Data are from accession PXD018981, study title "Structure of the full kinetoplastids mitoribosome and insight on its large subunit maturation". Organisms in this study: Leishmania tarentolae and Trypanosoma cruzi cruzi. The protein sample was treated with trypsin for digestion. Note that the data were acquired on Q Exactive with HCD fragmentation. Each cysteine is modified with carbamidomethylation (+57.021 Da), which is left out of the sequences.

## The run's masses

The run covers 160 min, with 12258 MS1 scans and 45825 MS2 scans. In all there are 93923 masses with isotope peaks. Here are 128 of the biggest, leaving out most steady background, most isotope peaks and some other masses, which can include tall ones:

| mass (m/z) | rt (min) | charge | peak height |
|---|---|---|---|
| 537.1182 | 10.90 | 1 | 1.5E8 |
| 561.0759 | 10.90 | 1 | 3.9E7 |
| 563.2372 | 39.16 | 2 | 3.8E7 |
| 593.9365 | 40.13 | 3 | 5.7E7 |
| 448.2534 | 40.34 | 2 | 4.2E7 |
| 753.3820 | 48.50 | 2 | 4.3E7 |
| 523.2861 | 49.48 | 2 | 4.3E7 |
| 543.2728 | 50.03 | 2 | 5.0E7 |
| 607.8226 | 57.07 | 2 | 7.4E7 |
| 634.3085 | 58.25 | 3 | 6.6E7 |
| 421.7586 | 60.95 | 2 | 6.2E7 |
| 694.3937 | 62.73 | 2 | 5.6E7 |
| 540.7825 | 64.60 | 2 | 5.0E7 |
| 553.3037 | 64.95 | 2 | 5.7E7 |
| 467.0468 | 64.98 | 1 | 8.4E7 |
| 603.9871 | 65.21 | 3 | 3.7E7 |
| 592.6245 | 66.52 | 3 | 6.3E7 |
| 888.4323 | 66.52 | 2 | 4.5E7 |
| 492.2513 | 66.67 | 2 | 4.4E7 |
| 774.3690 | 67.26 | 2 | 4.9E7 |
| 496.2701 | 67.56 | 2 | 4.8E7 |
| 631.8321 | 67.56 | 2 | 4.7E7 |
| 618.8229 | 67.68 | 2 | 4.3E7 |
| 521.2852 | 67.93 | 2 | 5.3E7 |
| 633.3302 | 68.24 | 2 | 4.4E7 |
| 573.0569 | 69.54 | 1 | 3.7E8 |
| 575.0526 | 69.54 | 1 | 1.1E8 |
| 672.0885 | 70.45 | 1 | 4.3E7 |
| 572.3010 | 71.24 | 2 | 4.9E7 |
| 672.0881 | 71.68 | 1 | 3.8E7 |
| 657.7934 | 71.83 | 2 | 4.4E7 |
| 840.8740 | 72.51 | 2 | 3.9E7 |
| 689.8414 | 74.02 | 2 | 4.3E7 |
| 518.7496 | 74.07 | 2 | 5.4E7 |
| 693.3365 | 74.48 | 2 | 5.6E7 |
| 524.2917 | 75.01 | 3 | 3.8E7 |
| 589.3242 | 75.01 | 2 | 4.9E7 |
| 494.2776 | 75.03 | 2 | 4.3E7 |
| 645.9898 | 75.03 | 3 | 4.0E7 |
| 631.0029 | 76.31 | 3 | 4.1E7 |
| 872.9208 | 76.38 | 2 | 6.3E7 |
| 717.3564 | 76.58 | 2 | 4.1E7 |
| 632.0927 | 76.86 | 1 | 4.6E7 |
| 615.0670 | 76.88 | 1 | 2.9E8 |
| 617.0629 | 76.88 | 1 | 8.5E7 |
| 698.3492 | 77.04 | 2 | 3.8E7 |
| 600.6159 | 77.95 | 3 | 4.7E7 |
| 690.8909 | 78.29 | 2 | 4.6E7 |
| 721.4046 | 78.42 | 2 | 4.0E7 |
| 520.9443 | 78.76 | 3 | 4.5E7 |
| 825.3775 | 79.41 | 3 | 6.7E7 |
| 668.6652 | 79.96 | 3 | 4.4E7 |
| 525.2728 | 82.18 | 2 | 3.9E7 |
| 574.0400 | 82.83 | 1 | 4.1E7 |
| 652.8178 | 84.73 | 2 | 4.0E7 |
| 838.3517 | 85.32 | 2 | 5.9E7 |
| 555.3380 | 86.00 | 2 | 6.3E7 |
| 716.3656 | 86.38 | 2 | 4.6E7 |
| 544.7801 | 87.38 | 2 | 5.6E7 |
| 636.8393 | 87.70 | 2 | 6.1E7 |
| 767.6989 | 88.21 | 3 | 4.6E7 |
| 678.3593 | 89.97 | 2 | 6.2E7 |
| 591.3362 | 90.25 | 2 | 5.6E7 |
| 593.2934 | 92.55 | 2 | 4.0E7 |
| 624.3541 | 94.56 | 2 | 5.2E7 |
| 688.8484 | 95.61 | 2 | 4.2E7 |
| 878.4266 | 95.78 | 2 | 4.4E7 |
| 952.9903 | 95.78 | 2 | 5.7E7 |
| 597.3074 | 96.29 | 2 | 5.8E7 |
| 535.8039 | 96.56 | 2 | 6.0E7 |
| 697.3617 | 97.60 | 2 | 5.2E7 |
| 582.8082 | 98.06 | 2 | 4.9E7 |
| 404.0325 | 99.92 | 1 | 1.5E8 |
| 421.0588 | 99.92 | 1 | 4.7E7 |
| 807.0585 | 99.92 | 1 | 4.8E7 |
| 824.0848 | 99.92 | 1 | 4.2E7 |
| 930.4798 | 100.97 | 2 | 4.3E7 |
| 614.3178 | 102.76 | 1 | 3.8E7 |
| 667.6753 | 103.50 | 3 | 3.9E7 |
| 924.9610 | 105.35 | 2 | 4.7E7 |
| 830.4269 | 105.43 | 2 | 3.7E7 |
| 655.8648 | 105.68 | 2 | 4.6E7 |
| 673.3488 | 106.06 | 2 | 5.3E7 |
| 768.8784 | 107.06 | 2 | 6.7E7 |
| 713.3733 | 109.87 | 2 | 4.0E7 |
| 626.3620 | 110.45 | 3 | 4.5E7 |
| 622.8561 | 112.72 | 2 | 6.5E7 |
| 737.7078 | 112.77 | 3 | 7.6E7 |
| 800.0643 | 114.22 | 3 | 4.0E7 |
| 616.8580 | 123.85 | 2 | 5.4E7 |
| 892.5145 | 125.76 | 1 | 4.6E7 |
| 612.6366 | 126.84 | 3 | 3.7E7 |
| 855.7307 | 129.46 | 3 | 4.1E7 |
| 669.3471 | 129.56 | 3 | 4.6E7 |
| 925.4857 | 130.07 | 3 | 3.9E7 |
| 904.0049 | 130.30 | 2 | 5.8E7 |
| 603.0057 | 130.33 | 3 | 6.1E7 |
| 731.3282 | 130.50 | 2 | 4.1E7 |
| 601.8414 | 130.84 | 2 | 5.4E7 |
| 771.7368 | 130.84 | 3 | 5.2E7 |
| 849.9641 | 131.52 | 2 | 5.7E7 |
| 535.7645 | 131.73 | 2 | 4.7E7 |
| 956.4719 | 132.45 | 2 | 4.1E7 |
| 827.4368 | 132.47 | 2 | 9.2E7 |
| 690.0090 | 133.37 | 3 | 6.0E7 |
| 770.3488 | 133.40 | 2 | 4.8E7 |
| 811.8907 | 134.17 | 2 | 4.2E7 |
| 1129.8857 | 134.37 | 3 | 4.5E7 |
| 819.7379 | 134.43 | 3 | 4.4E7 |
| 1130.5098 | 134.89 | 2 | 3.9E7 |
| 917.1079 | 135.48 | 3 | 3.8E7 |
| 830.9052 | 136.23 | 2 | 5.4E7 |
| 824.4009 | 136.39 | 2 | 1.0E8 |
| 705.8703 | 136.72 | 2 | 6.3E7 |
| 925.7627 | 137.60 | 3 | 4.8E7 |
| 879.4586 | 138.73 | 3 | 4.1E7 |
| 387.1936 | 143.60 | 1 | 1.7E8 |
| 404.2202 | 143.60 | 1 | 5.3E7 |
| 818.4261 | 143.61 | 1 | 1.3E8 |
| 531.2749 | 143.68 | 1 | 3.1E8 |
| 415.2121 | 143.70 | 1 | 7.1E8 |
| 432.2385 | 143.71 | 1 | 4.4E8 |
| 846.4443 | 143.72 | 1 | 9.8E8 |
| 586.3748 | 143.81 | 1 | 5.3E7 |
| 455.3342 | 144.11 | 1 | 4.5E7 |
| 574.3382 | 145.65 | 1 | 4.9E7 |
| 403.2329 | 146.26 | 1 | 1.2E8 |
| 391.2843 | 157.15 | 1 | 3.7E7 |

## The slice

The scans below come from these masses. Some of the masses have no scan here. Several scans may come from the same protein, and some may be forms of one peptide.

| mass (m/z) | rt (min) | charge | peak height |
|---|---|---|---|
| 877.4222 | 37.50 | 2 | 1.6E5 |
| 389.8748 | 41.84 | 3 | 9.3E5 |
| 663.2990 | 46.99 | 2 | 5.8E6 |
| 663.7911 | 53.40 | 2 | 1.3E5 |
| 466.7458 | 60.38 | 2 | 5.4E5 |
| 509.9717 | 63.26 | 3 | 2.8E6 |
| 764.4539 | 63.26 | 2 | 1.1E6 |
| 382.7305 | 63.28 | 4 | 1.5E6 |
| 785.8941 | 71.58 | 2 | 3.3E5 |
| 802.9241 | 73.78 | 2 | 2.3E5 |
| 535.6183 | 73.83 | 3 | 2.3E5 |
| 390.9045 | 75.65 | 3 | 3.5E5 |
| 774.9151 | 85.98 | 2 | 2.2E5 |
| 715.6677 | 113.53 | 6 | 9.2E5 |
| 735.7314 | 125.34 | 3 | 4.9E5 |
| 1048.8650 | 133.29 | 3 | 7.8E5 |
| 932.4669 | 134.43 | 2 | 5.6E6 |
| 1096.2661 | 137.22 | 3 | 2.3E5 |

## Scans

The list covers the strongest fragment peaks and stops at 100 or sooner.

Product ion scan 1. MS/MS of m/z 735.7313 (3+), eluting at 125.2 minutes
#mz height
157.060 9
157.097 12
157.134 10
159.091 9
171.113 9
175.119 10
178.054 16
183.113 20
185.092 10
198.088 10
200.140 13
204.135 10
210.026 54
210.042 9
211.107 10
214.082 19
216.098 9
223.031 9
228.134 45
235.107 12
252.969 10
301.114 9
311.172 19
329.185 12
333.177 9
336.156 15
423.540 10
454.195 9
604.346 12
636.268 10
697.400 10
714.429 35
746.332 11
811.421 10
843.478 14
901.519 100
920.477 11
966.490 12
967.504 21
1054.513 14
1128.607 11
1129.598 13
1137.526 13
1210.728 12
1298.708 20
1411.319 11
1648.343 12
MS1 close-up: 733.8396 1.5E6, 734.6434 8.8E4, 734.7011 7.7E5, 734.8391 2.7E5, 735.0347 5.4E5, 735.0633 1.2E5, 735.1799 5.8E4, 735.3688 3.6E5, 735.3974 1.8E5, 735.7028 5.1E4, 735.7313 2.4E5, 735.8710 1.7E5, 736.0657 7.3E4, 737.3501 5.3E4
Explained peaks:
a(2): 200.140
b(2)-17: 211.107
b(2): 228.134
b(3)-18: 311.172
b(3): 329.185
int(TYA): 336.156
y(6)-17: 697.400
y(6): 714.429
y(7): 843.478
y(10): 1128.607
y(12): 1298.708
Top hit: LNTTYALQGLGDLEPLRNSK at M+2 (strong, 90%)
Protein: Uncharacterized protein (LtaPh_3654300, A0A640KW84)

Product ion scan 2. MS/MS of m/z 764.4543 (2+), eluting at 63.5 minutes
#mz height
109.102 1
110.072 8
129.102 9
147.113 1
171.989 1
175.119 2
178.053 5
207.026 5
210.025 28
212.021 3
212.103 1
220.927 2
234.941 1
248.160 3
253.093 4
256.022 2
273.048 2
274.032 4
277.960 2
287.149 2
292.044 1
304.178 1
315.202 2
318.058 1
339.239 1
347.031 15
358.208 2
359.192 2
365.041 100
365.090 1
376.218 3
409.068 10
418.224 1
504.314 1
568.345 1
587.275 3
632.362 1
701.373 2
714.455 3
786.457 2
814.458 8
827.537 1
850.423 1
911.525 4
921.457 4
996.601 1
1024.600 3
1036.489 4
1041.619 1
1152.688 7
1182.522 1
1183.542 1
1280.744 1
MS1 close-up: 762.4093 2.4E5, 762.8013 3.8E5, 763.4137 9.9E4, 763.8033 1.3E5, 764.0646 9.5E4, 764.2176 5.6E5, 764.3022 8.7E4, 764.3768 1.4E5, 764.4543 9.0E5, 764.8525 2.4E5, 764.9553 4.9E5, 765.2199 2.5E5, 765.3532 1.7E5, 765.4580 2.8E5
Explained peaks:
y(1)-18: 129.102
y(1): 147.113
y(2): 248.160
b(2)-17: 287.149
b(2): 304.178
y(3)-18: 358.208
y(3)-17: 359.192
y(3): 376.218
b(3): 418.224
y(4): 504.314
b(10)-17^2+: 568.345
b(11)-17^2+: 632.362
b(6): 701.373
y(6): 714.455
a(7): 786.457
b(7): 814.458
y(7): 827.537
b(8): 911.525
y(9)-17: 996.601
b(9): 1024.600
b(10): 1152.688
b(11): 1280.744
Top hit: FRNPSVLPLKQTK (very strong, 99%)
Protein: Uncharacterized protein (LtaPh_3654300, A0A640KW84)

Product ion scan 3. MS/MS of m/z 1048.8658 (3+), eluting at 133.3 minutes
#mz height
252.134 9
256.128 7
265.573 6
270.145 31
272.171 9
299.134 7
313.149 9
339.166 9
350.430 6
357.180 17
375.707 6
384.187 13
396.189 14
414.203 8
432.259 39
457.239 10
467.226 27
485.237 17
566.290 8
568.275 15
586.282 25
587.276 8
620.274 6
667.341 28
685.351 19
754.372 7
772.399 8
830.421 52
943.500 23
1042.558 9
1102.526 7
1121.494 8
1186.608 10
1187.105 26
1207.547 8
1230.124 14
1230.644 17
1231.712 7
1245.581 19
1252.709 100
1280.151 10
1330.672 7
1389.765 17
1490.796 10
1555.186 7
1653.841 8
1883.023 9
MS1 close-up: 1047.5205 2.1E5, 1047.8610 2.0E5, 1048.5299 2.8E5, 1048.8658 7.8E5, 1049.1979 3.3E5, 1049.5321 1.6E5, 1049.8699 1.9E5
Explained peaks:
b(3)-18: 252.134
int(PAS): 256.128
b(3): 270.145
int(PASG): 313.149
b(4)-18: 339.166
b(4): 357.180
int(PASGA): 384.187
b(5)-18: 396.189
b(5): 414.203
y(4): 432.259
a(6): 457.239
b(6)-18: 467.226
b(6): 485.237
b(7)-18: 568.275
b(7): 586.282
b(8)-18: 667.341
b(8): 685.351
b(9)-18: 754.372
y(7): 830.421
y(8): 943.500
y(9): 1042.558
y(22)^2+: 1186.608
y(22)^2+ iso1: 1187.105
y(23)^2+: 1230.124
y(11): 1252.709
y(12): 1389.765
y(13): 1490.796
Top hit: TPASGATVSPSSFAGATYTHPLVLPWDSVAR at M+1 (strong, 90%)
Protein: Ig-like domain-containing protein (LtaPh_1704900, A0A640KEX7)

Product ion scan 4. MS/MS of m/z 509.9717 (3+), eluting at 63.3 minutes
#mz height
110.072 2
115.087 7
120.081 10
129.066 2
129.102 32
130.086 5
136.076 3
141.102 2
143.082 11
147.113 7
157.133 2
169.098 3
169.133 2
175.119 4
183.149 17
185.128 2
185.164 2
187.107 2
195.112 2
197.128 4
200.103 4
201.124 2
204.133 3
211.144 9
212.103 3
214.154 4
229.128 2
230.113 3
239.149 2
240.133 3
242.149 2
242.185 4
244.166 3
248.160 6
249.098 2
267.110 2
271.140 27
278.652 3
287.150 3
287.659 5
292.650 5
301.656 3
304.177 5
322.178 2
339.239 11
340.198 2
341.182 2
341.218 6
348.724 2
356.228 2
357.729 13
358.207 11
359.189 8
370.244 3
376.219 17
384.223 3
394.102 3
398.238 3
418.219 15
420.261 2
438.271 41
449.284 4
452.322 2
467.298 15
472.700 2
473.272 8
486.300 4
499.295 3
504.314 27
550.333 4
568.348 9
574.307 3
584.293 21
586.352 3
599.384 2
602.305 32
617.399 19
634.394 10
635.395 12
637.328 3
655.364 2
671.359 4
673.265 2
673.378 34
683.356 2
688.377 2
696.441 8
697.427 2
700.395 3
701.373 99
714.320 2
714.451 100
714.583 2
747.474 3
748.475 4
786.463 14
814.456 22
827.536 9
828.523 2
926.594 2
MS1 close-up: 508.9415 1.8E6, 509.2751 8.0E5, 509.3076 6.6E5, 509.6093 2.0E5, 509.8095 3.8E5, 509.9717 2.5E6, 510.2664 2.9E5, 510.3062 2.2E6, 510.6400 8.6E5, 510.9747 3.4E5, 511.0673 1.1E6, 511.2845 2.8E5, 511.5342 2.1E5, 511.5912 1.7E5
The same neutral mass as scan 2, in a different charge state and at about the same time. The peaks in common include scan 2's b(6), b(7), y(1), y(2), y(3), y(4), y(6) and y(7).
Explained peaks:
imm(F): 120.081
y(1)-18: 129.102
y(1)-17: 130.086
y(1): 147.113
int(SV-18): 169.098
int(LP-28): 183.149
int(SV): 187.107
int(LP): 211.144
int(NP): 212.103
int(QT): 230.113
int(LK): 242.185
y(2): 248.160
b(2)-17: 287.150
b(5)-18^2+: 292.650
b(5)^2+: 301.656
b(2): 304.177
int(PLK): 339.239
y(6)-18^2+: 348.724
y(6)^2+: 357.729
y(3)-18: 358.207
y(3)-17: 359.189
int(LKQ): 370.244
y(3): 376.219
b(3): 418.219
int(LPLK): 452.322
int(PLKQ): 467.298
y(4)-18: 486.300
y(4): 504.314
int(PLKQT): 568.348
a(5): 574.307
b(5)-18: 584.293
y(5)-18: 599.384
b(5): 602.305
y(5): 617.399
a(6): 673.378
b(6)-18: 683.356
y(6)-18: 696.441
y(6)-17: 697.427
b(6): 701.373
y(6): 714.451
a(7): 786.463
b(7): 814.456
y(7): 827.536
Top hit: FRNPSVLPLKQTK (very strong, 99%)
Protein: Uncharacterized protein (LtaPh_3654300, A0A640KW84)

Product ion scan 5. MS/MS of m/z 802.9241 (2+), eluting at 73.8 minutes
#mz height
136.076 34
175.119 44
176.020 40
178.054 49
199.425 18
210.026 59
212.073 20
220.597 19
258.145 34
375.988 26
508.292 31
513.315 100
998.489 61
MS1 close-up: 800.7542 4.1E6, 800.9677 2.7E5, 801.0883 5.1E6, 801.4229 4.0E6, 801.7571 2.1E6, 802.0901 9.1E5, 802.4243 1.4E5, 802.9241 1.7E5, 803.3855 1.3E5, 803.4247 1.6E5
Explained peaks:
y(1): 175.119
b(3): 258.145
b(5): 508.292
y(5): 513.315
y(10): 998.489
Top hit: SAVLHVDAPSDPAVAR (strong, 90%)
Protein: Ig-like domain-containing protein (LtaPh_1704900, A0A640KEX7)

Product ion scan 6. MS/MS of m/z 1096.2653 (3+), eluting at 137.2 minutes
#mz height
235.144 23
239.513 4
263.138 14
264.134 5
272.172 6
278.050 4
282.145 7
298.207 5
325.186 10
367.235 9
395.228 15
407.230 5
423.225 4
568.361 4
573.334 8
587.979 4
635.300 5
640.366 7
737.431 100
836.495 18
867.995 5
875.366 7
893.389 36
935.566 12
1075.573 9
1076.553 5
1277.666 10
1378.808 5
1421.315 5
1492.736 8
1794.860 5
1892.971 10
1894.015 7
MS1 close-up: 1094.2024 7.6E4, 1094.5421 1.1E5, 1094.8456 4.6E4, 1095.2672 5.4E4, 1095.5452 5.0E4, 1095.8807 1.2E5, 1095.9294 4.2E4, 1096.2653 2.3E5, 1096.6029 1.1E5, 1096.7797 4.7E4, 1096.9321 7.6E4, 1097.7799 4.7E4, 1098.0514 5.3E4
Explained peaks:
a(2): 235.144
b(2): 263.138
int(PSP-18): 264.134
int(PSP): 282.145
int(PSPL): 395.228
y(7): 737.431
y(8): 836.495
y(9): 935.566
Top hit: VYPSPLPATAFAVLSHNAADSLQVVPPPSLAR at M+1 (weak, 60%)
Protein: Ig-like domain-containing protein (LtaPh_1704900, A0A640KEX7), if the peptide is right

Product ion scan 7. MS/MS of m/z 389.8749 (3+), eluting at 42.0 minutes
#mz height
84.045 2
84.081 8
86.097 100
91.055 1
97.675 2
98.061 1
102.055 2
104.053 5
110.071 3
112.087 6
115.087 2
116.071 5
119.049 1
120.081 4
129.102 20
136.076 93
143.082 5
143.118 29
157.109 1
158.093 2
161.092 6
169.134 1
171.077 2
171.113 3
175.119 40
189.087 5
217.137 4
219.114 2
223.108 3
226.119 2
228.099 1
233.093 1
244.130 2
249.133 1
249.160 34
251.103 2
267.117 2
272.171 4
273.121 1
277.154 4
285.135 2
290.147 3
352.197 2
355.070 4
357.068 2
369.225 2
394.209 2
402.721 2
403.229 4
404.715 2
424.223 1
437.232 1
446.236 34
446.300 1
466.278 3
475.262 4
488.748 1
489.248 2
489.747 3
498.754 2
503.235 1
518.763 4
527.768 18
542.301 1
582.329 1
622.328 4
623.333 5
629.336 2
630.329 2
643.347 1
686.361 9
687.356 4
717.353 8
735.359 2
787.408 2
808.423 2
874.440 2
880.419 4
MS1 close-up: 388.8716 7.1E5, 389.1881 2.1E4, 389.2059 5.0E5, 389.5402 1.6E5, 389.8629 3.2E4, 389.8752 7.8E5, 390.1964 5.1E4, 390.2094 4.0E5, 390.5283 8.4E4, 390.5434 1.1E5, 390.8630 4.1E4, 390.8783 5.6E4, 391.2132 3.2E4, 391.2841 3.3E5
Explained peaks:
imm(L/I): 86.097
imm(R-17): 112.087
imm(Y): 136.076
y(1)-18: 157.109
y(1)-17: 158.093
int(ST-28): 161.092
int(ST-18): 171.077
y(1): 175.119
int(ST): 189.087
int(YS-28): 223.108
int(YS-18): 233.093
a(2): 249.160
int(YS): 251.103
y(2)-17: 273.121
b(2): 277.154
y(2): 290.147
y(6)^2+: 352.197
y(7)-17^2+: 394.209
y(7)^2+: 402.721
y(3): 403.229
y(8)-18^2+: 437.232
y(8)^2+: 446.236
b(9)-17^2+: 488.748
y(9)-18^2+: 518.763
y(9)^2+: 527.768
y(4)-17: 542.301
y(5)-17: 629.336
y(6)-17: 686.361
y(7)-17: 787.408
y(8)-17: 874.440
Top hit: LYSTGSRLDR (very strong, 99%)
Protein: Uncharacterized protein (LtaPh_3654300, A0A640KW84)

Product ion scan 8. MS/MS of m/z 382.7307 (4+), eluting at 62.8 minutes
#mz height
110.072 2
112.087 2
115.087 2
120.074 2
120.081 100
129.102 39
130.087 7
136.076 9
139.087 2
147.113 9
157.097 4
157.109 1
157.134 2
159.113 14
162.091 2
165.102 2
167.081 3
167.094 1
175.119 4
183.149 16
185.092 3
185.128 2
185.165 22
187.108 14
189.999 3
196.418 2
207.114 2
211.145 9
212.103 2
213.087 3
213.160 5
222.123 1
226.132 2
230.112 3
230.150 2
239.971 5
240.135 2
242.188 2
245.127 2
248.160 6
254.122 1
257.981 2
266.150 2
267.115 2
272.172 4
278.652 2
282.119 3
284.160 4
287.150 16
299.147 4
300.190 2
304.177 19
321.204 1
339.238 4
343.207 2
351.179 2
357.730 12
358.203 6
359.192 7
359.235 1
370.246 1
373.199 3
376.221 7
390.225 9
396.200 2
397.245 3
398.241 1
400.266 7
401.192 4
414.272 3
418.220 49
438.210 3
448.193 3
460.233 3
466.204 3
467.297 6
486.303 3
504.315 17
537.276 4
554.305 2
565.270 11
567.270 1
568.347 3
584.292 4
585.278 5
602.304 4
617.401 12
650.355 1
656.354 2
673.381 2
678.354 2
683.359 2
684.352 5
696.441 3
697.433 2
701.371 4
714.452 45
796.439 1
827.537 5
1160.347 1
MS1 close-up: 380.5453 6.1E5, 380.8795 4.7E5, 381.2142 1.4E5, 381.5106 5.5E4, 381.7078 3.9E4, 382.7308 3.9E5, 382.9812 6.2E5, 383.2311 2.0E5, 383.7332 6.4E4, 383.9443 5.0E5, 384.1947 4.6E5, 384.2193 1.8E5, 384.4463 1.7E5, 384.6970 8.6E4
The same neutral mass as scan 2, at another charge. The peaks in common include scan 2's b(3), b(6), y(1), y(2), y(3), y(4), y(6) and y(7).
Explained peaks:
imm(R-17): 112.087
imm(F): 120.081
y(1)-18: 129.102
y(1)-17: 130.087
y(1): 147.113
int(PS-28): 157.097
int(SV-28): 159.113
int(PS-18): 167.081
int(LP-28): 183.149
int(PS): 185.092
int(VL-28): 185.165
int(SV): 187.108
int(LP): 211.145
int(NP): 212.103
int(VL): 213.160
int(QT): 230.112
y(2)-18: 230.150
int(LK): 242.188
y(2): 248.160
int(PSV-18): 266.150
int(PSV): 284.160
b(2)-17: 287.150
int(SVL): 300.190
b(2): 304.177
int(PLK): 339.238
y(6)^2+: 357.730
y(3)-17: 359.192
int(LKQ): 370.246
y(3): 376.221
a(3): 390.225
int(PSVL): 397.245
b(3)-17: 401.192
y(7)^2+: 414.272
b(3): 418.220
int(PLKQ): 467.297
y(4)-18: 486.303
y(4): 504.315
int(PLKQT): 568.347
b(5)-18: 584.292
b(5)-17: 585.278
b(5): 602.304
y(5): 617.401
a(6): 673.381
b(6)-18: 683.359
b(6)-17: 684.352
y(6)-18: 696.441
b(6): 701.371
y(6): 714.452
y(7): 827.537
Top hit: FRNPSVLPLKQTK (very strong, 99%)
Protein: Uncharacterized protein (LtaPh_3654300, A0A640KW84)

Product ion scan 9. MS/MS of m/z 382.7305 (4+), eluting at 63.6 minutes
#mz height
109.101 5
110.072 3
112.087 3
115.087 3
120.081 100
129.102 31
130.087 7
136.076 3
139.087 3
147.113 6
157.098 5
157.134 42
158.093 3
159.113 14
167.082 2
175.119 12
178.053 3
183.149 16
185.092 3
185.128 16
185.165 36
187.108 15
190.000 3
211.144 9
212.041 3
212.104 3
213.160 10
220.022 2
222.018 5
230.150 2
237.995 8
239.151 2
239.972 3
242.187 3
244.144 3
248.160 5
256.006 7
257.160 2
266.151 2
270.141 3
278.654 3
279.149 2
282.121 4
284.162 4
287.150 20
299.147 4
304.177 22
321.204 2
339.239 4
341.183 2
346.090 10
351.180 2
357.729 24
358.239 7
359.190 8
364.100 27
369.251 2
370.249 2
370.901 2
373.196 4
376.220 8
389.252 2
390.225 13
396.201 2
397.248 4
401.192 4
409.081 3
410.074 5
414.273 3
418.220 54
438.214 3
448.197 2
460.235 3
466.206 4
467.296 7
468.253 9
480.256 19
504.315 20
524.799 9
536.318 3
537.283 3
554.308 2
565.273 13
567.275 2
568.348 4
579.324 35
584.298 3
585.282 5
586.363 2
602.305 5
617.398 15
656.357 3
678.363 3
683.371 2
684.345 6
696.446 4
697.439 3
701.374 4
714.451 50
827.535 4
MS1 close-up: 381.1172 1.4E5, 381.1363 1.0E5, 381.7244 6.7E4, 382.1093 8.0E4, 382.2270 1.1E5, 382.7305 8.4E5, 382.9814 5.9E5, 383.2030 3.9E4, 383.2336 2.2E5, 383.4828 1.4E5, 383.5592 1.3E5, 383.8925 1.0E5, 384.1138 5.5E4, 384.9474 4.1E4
Same neutral mass as scan 4, at another charge and at about the same time. Recurring here: scan 4's y(1), y(2), y(3), y(4), y(5), y(6), y(6)^2+ and y(7).
Explained peaks:
imm(R-17): 112.087
imm(F): 120.081
y(1)-18: 129.102
y(1)-17: 130.087
y(1): 147.113
int(PS-28): 157.098
int(SV-28): 159.113
int(PS-18): 167.082
int(LP-28): 183.149
int(PS): 185.092
int(VL-28): 185.165
int(SV): 187.108
int(LP): 211.144
int(NP): 212.104
int(VL): 213.160
y(2)-18: 230.150
int(LK): 242.187
y(4)-17^2+: 244.144
y(2): 248.160
int(KQ): 257.160
int(PSV-18): 266.151
int(PSV): 284.162
b(2)-17: 287.150
b(2): 304.177
int(PLK): 339.239
y(6)^2+: 357.729
y(3)-17: 359.190
y(10)^3+: 370.901
y(3): 376.220
a(3): 390.225
int(PSVL): 397.248
b(3)-17: 401.192
y(7)^2+: 414.273
b(3): 418.220
int(PLKQ): 467.296
y(4): 504.315
int(PLKQT): 568.348
b(5)-18: 584.298
b(5)-17: 585.282
b(5): 602.305
y(5): 617.398
b(6)-17: 684.345
y(6)-18: 696.446
b(6): 701.374
y(6): 714.451
y(7): 827.535
Top hit: FRNPSVLPLKQTK (very strong, 99%)
Protein: Uncharacterized protein (LtaPh_3654300, A0A640KW84)

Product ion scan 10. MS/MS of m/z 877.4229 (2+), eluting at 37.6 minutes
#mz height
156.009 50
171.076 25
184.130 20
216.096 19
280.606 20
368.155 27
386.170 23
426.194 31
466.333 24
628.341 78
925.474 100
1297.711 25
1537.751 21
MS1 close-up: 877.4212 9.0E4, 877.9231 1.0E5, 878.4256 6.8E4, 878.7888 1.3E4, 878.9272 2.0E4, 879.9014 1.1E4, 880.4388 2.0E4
Explained peaks:
b(3): 216.096
b(5)-18: 386.170
y(6): 628.341
y(9): 925.474
Top hit: GASTSPAEQPAEPAGQQK (weak, 60%)
Protein: Ig-like domain-containing protein (LtaPh_1704900, A0A640KEX7), if the peptide is right

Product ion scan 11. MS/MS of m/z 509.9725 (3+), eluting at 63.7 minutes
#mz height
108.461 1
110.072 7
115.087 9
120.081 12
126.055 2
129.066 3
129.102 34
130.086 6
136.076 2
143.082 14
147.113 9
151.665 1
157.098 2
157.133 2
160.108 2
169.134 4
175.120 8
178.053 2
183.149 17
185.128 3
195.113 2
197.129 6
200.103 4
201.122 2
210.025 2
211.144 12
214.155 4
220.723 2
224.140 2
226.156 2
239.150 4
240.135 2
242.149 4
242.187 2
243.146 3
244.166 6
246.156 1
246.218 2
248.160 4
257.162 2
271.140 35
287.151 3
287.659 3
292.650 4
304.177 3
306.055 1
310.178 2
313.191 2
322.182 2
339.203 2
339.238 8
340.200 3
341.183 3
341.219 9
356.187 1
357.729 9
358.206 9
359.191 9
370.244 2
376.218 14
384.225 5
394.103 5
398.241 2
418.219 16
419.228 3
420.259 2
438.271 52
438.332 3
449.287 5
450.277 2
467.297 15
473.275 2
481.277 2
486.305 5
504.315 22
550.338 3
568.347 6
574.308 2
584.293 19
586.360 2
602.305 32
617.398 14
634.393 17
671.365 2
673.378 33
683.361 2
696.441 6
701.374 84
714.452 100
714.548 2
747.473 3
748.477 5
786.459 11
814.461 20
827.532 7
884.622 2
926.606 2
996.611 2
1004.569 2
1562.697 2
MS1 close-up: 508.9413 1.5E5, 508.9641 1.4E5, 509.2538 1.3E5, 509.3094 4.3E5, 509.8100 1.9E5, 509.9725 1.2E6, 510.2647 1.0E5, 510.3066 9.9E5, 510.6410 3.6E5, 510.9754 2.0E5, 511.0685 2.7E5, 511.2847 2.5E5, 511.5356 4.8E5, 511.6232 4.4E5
Same neutral mass as scan 2, at another charge and at about the same time. The peaks in common include that scan's b(6), b(7), y(1), y(2), y(3), y(4), y(6) and y(7).
Explained peaks:
imm(F): 120.081
y(1)-18: 129.102
y(1)-17: 130.086
y(1): 147.113
int(LP-28): 183.149
int(LP): 211.144
int(LK): 242.187
y(2): 248.160
int(KQ): 257.162
b(2)-17: 287.151
b(5)-18^2+: 292.650
b(2): 304.177
int(PLK): 339.238
y(6)^2+: 357.729
y(3)-18: 358.206
y(3)-17: 359.191
int(LKQ): 370.244
y(3): 376.218
b(3): 418.219
int(PLKQ): 467.297
y(4)-18: 486.305
y(4): 504.315
int(PLKQT): 568.347
a(5): 574.308
b(5)-18: 584.293
b(5): 602.305
y(5): 617.398
a(6): 673.378
b(6)-18: 683.361
y(6)-18: 696.441
b(6): 701.374
y(6): 714.452
a(7): 786.459
b(7): 814.461
y(7): 827.532
y(8): 926.606
y(9)-17: 996.611
Top hit: FRNPSVLPLKQTK (very strong, 99%)
Protein: Uncharacterized protein (LtaPh_3654300, A0A640KW84)

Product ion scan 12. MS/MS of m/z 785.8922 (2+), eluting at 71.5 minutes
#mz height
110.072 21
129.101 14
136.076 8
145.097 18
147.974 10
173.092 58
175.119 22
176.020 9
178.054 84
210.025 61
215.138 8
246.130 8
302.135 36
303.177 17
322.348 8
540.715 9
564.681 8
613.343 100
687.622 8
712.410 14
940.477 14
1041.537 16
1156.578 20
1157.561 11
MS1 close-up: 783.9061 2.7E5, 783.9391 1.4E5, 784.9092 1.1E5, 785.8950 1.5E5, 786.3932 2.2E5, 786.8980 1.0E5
Explained peaks:
a(2): 145.097
b(2): 173.092
y(1): 175.119
b(3): 302.135
y(2): 303.177
y(5): 613.343
y(6): 712.410
y(9): 1041.537
y(10): 1156.578
Top hit: TAELDTNNVPNVQR (very strong, 99%)
Protein: Ig-like domain-containing protein (LtaPh_1704900, A0A640KEX7)

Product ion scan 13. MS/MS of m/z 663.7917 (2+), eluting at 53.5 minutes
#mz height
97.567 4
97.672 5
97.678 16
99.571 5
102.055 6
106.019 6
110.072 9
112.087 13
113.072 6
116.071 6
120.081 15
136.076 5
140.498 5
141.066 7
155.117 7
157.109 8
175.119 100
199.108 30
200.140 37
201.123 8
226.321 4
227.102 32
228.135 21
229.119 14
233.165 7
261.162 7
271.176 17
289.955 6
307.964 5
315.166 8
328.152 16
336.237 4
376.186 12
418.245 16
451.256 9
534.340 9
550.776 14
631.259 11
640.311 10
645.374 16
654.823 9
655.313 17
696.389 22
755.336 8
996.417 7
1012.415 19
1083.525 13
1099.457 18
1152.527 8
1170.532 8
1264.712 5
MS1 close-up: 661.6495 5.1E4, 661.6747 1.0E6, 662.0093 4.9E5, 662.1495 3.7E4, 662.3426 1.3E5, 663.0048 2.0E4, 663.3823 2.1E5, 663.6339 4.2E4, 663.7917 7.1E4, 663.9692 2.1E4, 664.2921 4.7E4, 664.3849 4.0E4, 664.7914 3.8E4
Explained peaks:
imm(R-17): 112.087
imm(Y): 136.076
y(1)-18: 157.109
y(1): 175.119
a(2): 200.140
b(2): 228.135
b(3): 315.166
y(5): 640.311
y(6): 755.336
y(8): 1012.415
y(9): 1099.457
Top hit: NISPCN[Deamidated]QSSYR (very strong, 98%)
Protein: Uncharacterized protein (LtaPh_3654300, A0A640KW84)

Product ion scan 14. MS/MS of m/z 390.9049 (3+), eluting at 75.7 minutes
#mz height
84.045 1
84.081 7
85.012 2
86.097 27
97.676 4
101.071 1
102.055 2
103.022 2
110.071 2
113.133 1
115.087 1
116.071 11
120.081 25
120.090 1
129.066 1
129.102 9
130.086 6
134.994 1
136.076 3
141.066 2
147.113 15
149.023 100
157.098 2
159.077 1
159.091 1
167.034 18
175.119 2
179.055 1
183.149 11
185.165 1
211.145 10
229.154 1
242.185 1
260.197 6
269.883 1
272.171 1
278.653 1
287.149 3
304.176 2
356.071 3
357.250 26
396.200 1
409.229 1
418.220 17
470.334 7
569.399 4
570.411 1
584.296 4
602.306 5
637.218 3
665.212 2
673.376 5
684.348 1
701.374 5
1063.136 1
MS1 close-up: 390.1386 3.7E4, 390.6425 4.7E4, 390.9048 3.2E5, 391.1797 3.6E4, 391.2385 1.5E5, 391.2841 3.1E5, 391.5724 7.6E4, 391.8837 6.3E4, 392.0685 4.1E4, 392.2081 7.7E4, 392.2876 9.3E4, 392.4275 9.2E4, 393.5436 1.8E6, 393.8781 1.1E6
Relative to scan 9, the neutral mass is about 357.20 Da lighter. Recurring here: that scan's b(2), b(3), b(5), b(6) and y(1). Moved by the same mass: that scan's y(5) to 260.197 (y(2) here), y(6) to 357.250 (y(3) here), y(7) to 470.334 (y(4) here).
Explained peaks:
imm(K-17): 84.081
imm(L/I): 86.097
imm(F): 120.081
y(1)-18: 129.102
y(1)-17: 130.086
y(1): 147.113
int(LP-28): 183.149
int(LP): 211.145
y(2)-18: 242.185
y(2): 260.197
b(2)-17: 287.149
b(2): 304.176
y(3): 357.250
b(3): 418.220
y(4): 470.334
y(5): 569.399
b(5)-18: 584.296
b(5): 602.306
a(6): 673.376
b(6)-17: 684.348
b(6): 701.374
Top hit: FRNPSVLPLK (very strong, 99%)
Protein: Uncharacterized protein (LtaPh_3654300, A0A640KW84)

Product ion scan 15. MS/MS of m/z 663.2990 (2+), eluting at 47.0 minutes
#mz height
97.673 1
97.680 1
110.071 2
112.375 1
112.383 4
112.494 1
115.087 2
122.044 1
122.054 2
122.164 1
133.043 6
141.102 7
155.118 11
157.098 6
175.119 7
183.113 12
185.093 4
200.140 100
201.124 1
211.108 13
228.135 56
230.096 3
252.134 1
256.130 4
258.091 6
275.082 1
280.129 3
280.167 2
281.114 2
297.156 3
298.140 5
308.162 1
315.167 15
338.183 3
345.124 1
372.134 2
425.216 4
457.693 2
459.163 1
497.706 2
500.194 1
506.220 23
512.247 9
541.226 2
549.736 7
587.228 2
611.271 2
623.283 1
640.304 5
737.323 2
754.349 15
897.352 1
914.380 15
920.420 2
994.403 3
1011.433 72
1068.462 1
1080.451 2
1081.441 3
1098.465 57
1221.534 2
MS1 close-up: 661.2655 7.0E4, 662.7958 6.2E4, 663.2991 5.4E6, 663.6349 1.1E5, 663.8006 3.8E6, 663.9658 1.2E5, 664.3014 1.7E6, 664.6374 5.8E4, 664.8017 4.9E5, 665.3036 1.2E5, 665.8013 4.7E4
Compared with scan 13, the neutral mass is about 0.99 Da lighter. Shared peaks include scan 13's b(2), b(3), y(1) and y(5). Moved by the same mass: that scan's y(6) to 754.349, y(8) to 1011.433, y(9) to 1098.465.
Explained peaks:
imm(C(cam)): 133.043
int(SP-28): 157.098
y(1): 175.119
int(IS-18): 183.113
int(SP): 185.093
a(2): 200.140
int(IS): 201.124
b(2)-17: 211.108
b(2): 228.135
int(PC-28): 230.096
int(PC): 258.091
int(CN): 275.082
b(3)-18: 297.156
b(3)-17: 298.140
b(3): 315.167
y(2): 338.183
int(SPC): 345.124
int(PCN): 372.134
y(3): 425.216
y(7)^2+: 457.693
int(SPCN): 459.163
y(8)-17^2+: 497.706
int(PCNQ): 500.194
y(8)^2+: 506.220
y(4): 512.247
y(9)-17^2+: 541.226
y(9)^2+: 549.736
int(PCNQS): 587.228
y(5)-17: 623.283
y(5): 640.304
y(6)-17: 737.323
y(6): 754.349
y(7)-17: 897.352
y(7): 914.380
y(8)-17: 994.403
y(8): 1011.433
y(9)-18: 1080.451
y(9)-17: 1081.441
y(9): 1098.465
Top hit: NISPCNQSSYR (very strong, 99%)
Protein: Uncharacterized protein (LtaPh_3654300, A0A640KW84)

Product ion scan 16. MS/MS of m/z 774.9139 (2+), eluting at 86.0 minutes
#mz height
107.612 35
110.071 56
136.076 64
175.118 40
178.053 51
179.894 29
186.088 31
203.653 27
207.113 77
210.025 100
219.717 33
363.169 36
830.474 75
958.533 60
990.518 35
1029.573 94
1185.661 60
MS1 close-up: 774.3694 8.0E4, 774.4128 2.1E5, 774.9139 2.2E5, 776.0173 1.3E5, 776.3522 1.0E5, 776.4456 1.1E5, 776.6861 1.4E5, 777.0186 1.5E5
Explained peaks:
imm(Y): 136.076
y(1): 175.118
int(QG): 186.088
a(2): 207.113
b(3): 363.169
y(8): 830.474
y(9): 958.533
y(10): 1029.573
y(12): 1185.661
Top hit: AYQGVAQGSEVAVLR at M+1 (strong, 90%)
Protein: Ig-like domain-containing protein (LtaPh_1704900, A0A640KEX7)

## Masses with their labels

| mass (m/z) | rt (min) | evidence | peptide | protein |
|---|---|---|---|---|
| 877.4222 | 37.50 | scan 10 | GASTSPAEQPAEPAGQQK (uncertain) | Ig-like domain-containing protein (A0A640KEX7), if the peptide is right |
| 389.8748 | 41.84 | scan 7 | LYSTGSRLDR | Uncharacterized protein (A0A640KW84) |
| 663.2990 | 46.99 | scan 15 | NISPCNQSSYR | Uncharacterized protein (A0A640KW84) |
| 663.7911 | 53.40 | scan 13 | NISPCN[Deamidated]QSSYR | Uncharacterized protein (A0A640KW84) |
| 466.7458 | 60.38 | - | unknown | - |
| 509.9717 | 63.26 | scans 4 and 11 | FRNPSVLPLKQTK | Uncharacterized protein (A0A640KW84) |
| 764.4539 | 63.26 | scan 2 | FRNPSVLPLKQTK | Uncharacterized protein (A0A640KW84) |
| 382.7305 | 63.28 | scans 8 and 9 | FRNPSVLPLKQTK | Uncharacterized protein (A0A640KW84) |
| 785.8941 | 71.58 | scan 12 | TAELDTNNVPNVQR | Ig-like domain-containing protein (A0A640KEX7) |
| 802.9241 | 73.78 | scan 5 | SAVLHVDAPSDPAVAR | Ig-like domain-containing protein (A0A640KEX7) |
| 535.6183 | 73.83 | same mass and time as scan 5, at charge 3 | SAVLHVDAPSDPAVAR | Ig-like domain-containing protein (A0A640KEX7) |
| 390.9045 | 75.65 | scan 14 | FRNPSVLPLK | Uncharacterized protein (A0A640KW84) |
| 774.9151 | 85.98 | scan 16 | AYQGVAQGSEVAVLR at M+1 | Ig-like domain-containing protein (A0A640KEX7) |
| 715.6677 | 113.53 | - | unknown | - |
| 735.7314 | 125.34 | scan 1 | LNTTYALQGLGDLEPLRNSK at M+2 | Uncharacterized protein (A0A640KW84) |
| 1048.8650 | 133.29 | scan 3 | TPASGATVSPSSFAGATYTHPLVLPWDSVAR at M+1 | Ig-like domain-containing protein (A0A640KEX7) |
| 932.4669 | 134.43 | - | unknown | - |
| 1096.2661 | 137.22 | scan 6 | VYPSPLPATAFAVLSHNAADSLQVVPPPSLAR at M+1 (uncertain) | Ig-like domain-containing protein (A0A640KEX7), if the peptide is right |

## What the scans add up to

- Scans 1, 2, 4, 7, 8, 9, 11, 13, 14 and 15: 5 peptides of Uncharacterized protein (LtaPh_3654300, A0A640KW84). These scans cover residues 24-36, 51-61, 67-76 and 81-100 of its 371 residues.
- Scans 3, 5, 12 and 16: 4 peptides of Ig-like domain-containing protein (LtaPh_1704900, A0A640KEX7). These scans cover residues 1052-1065, 1726-1741, 2722-2736 and 3344-3374 of its 3702 residues. Scans 6 and 10 may belong here too.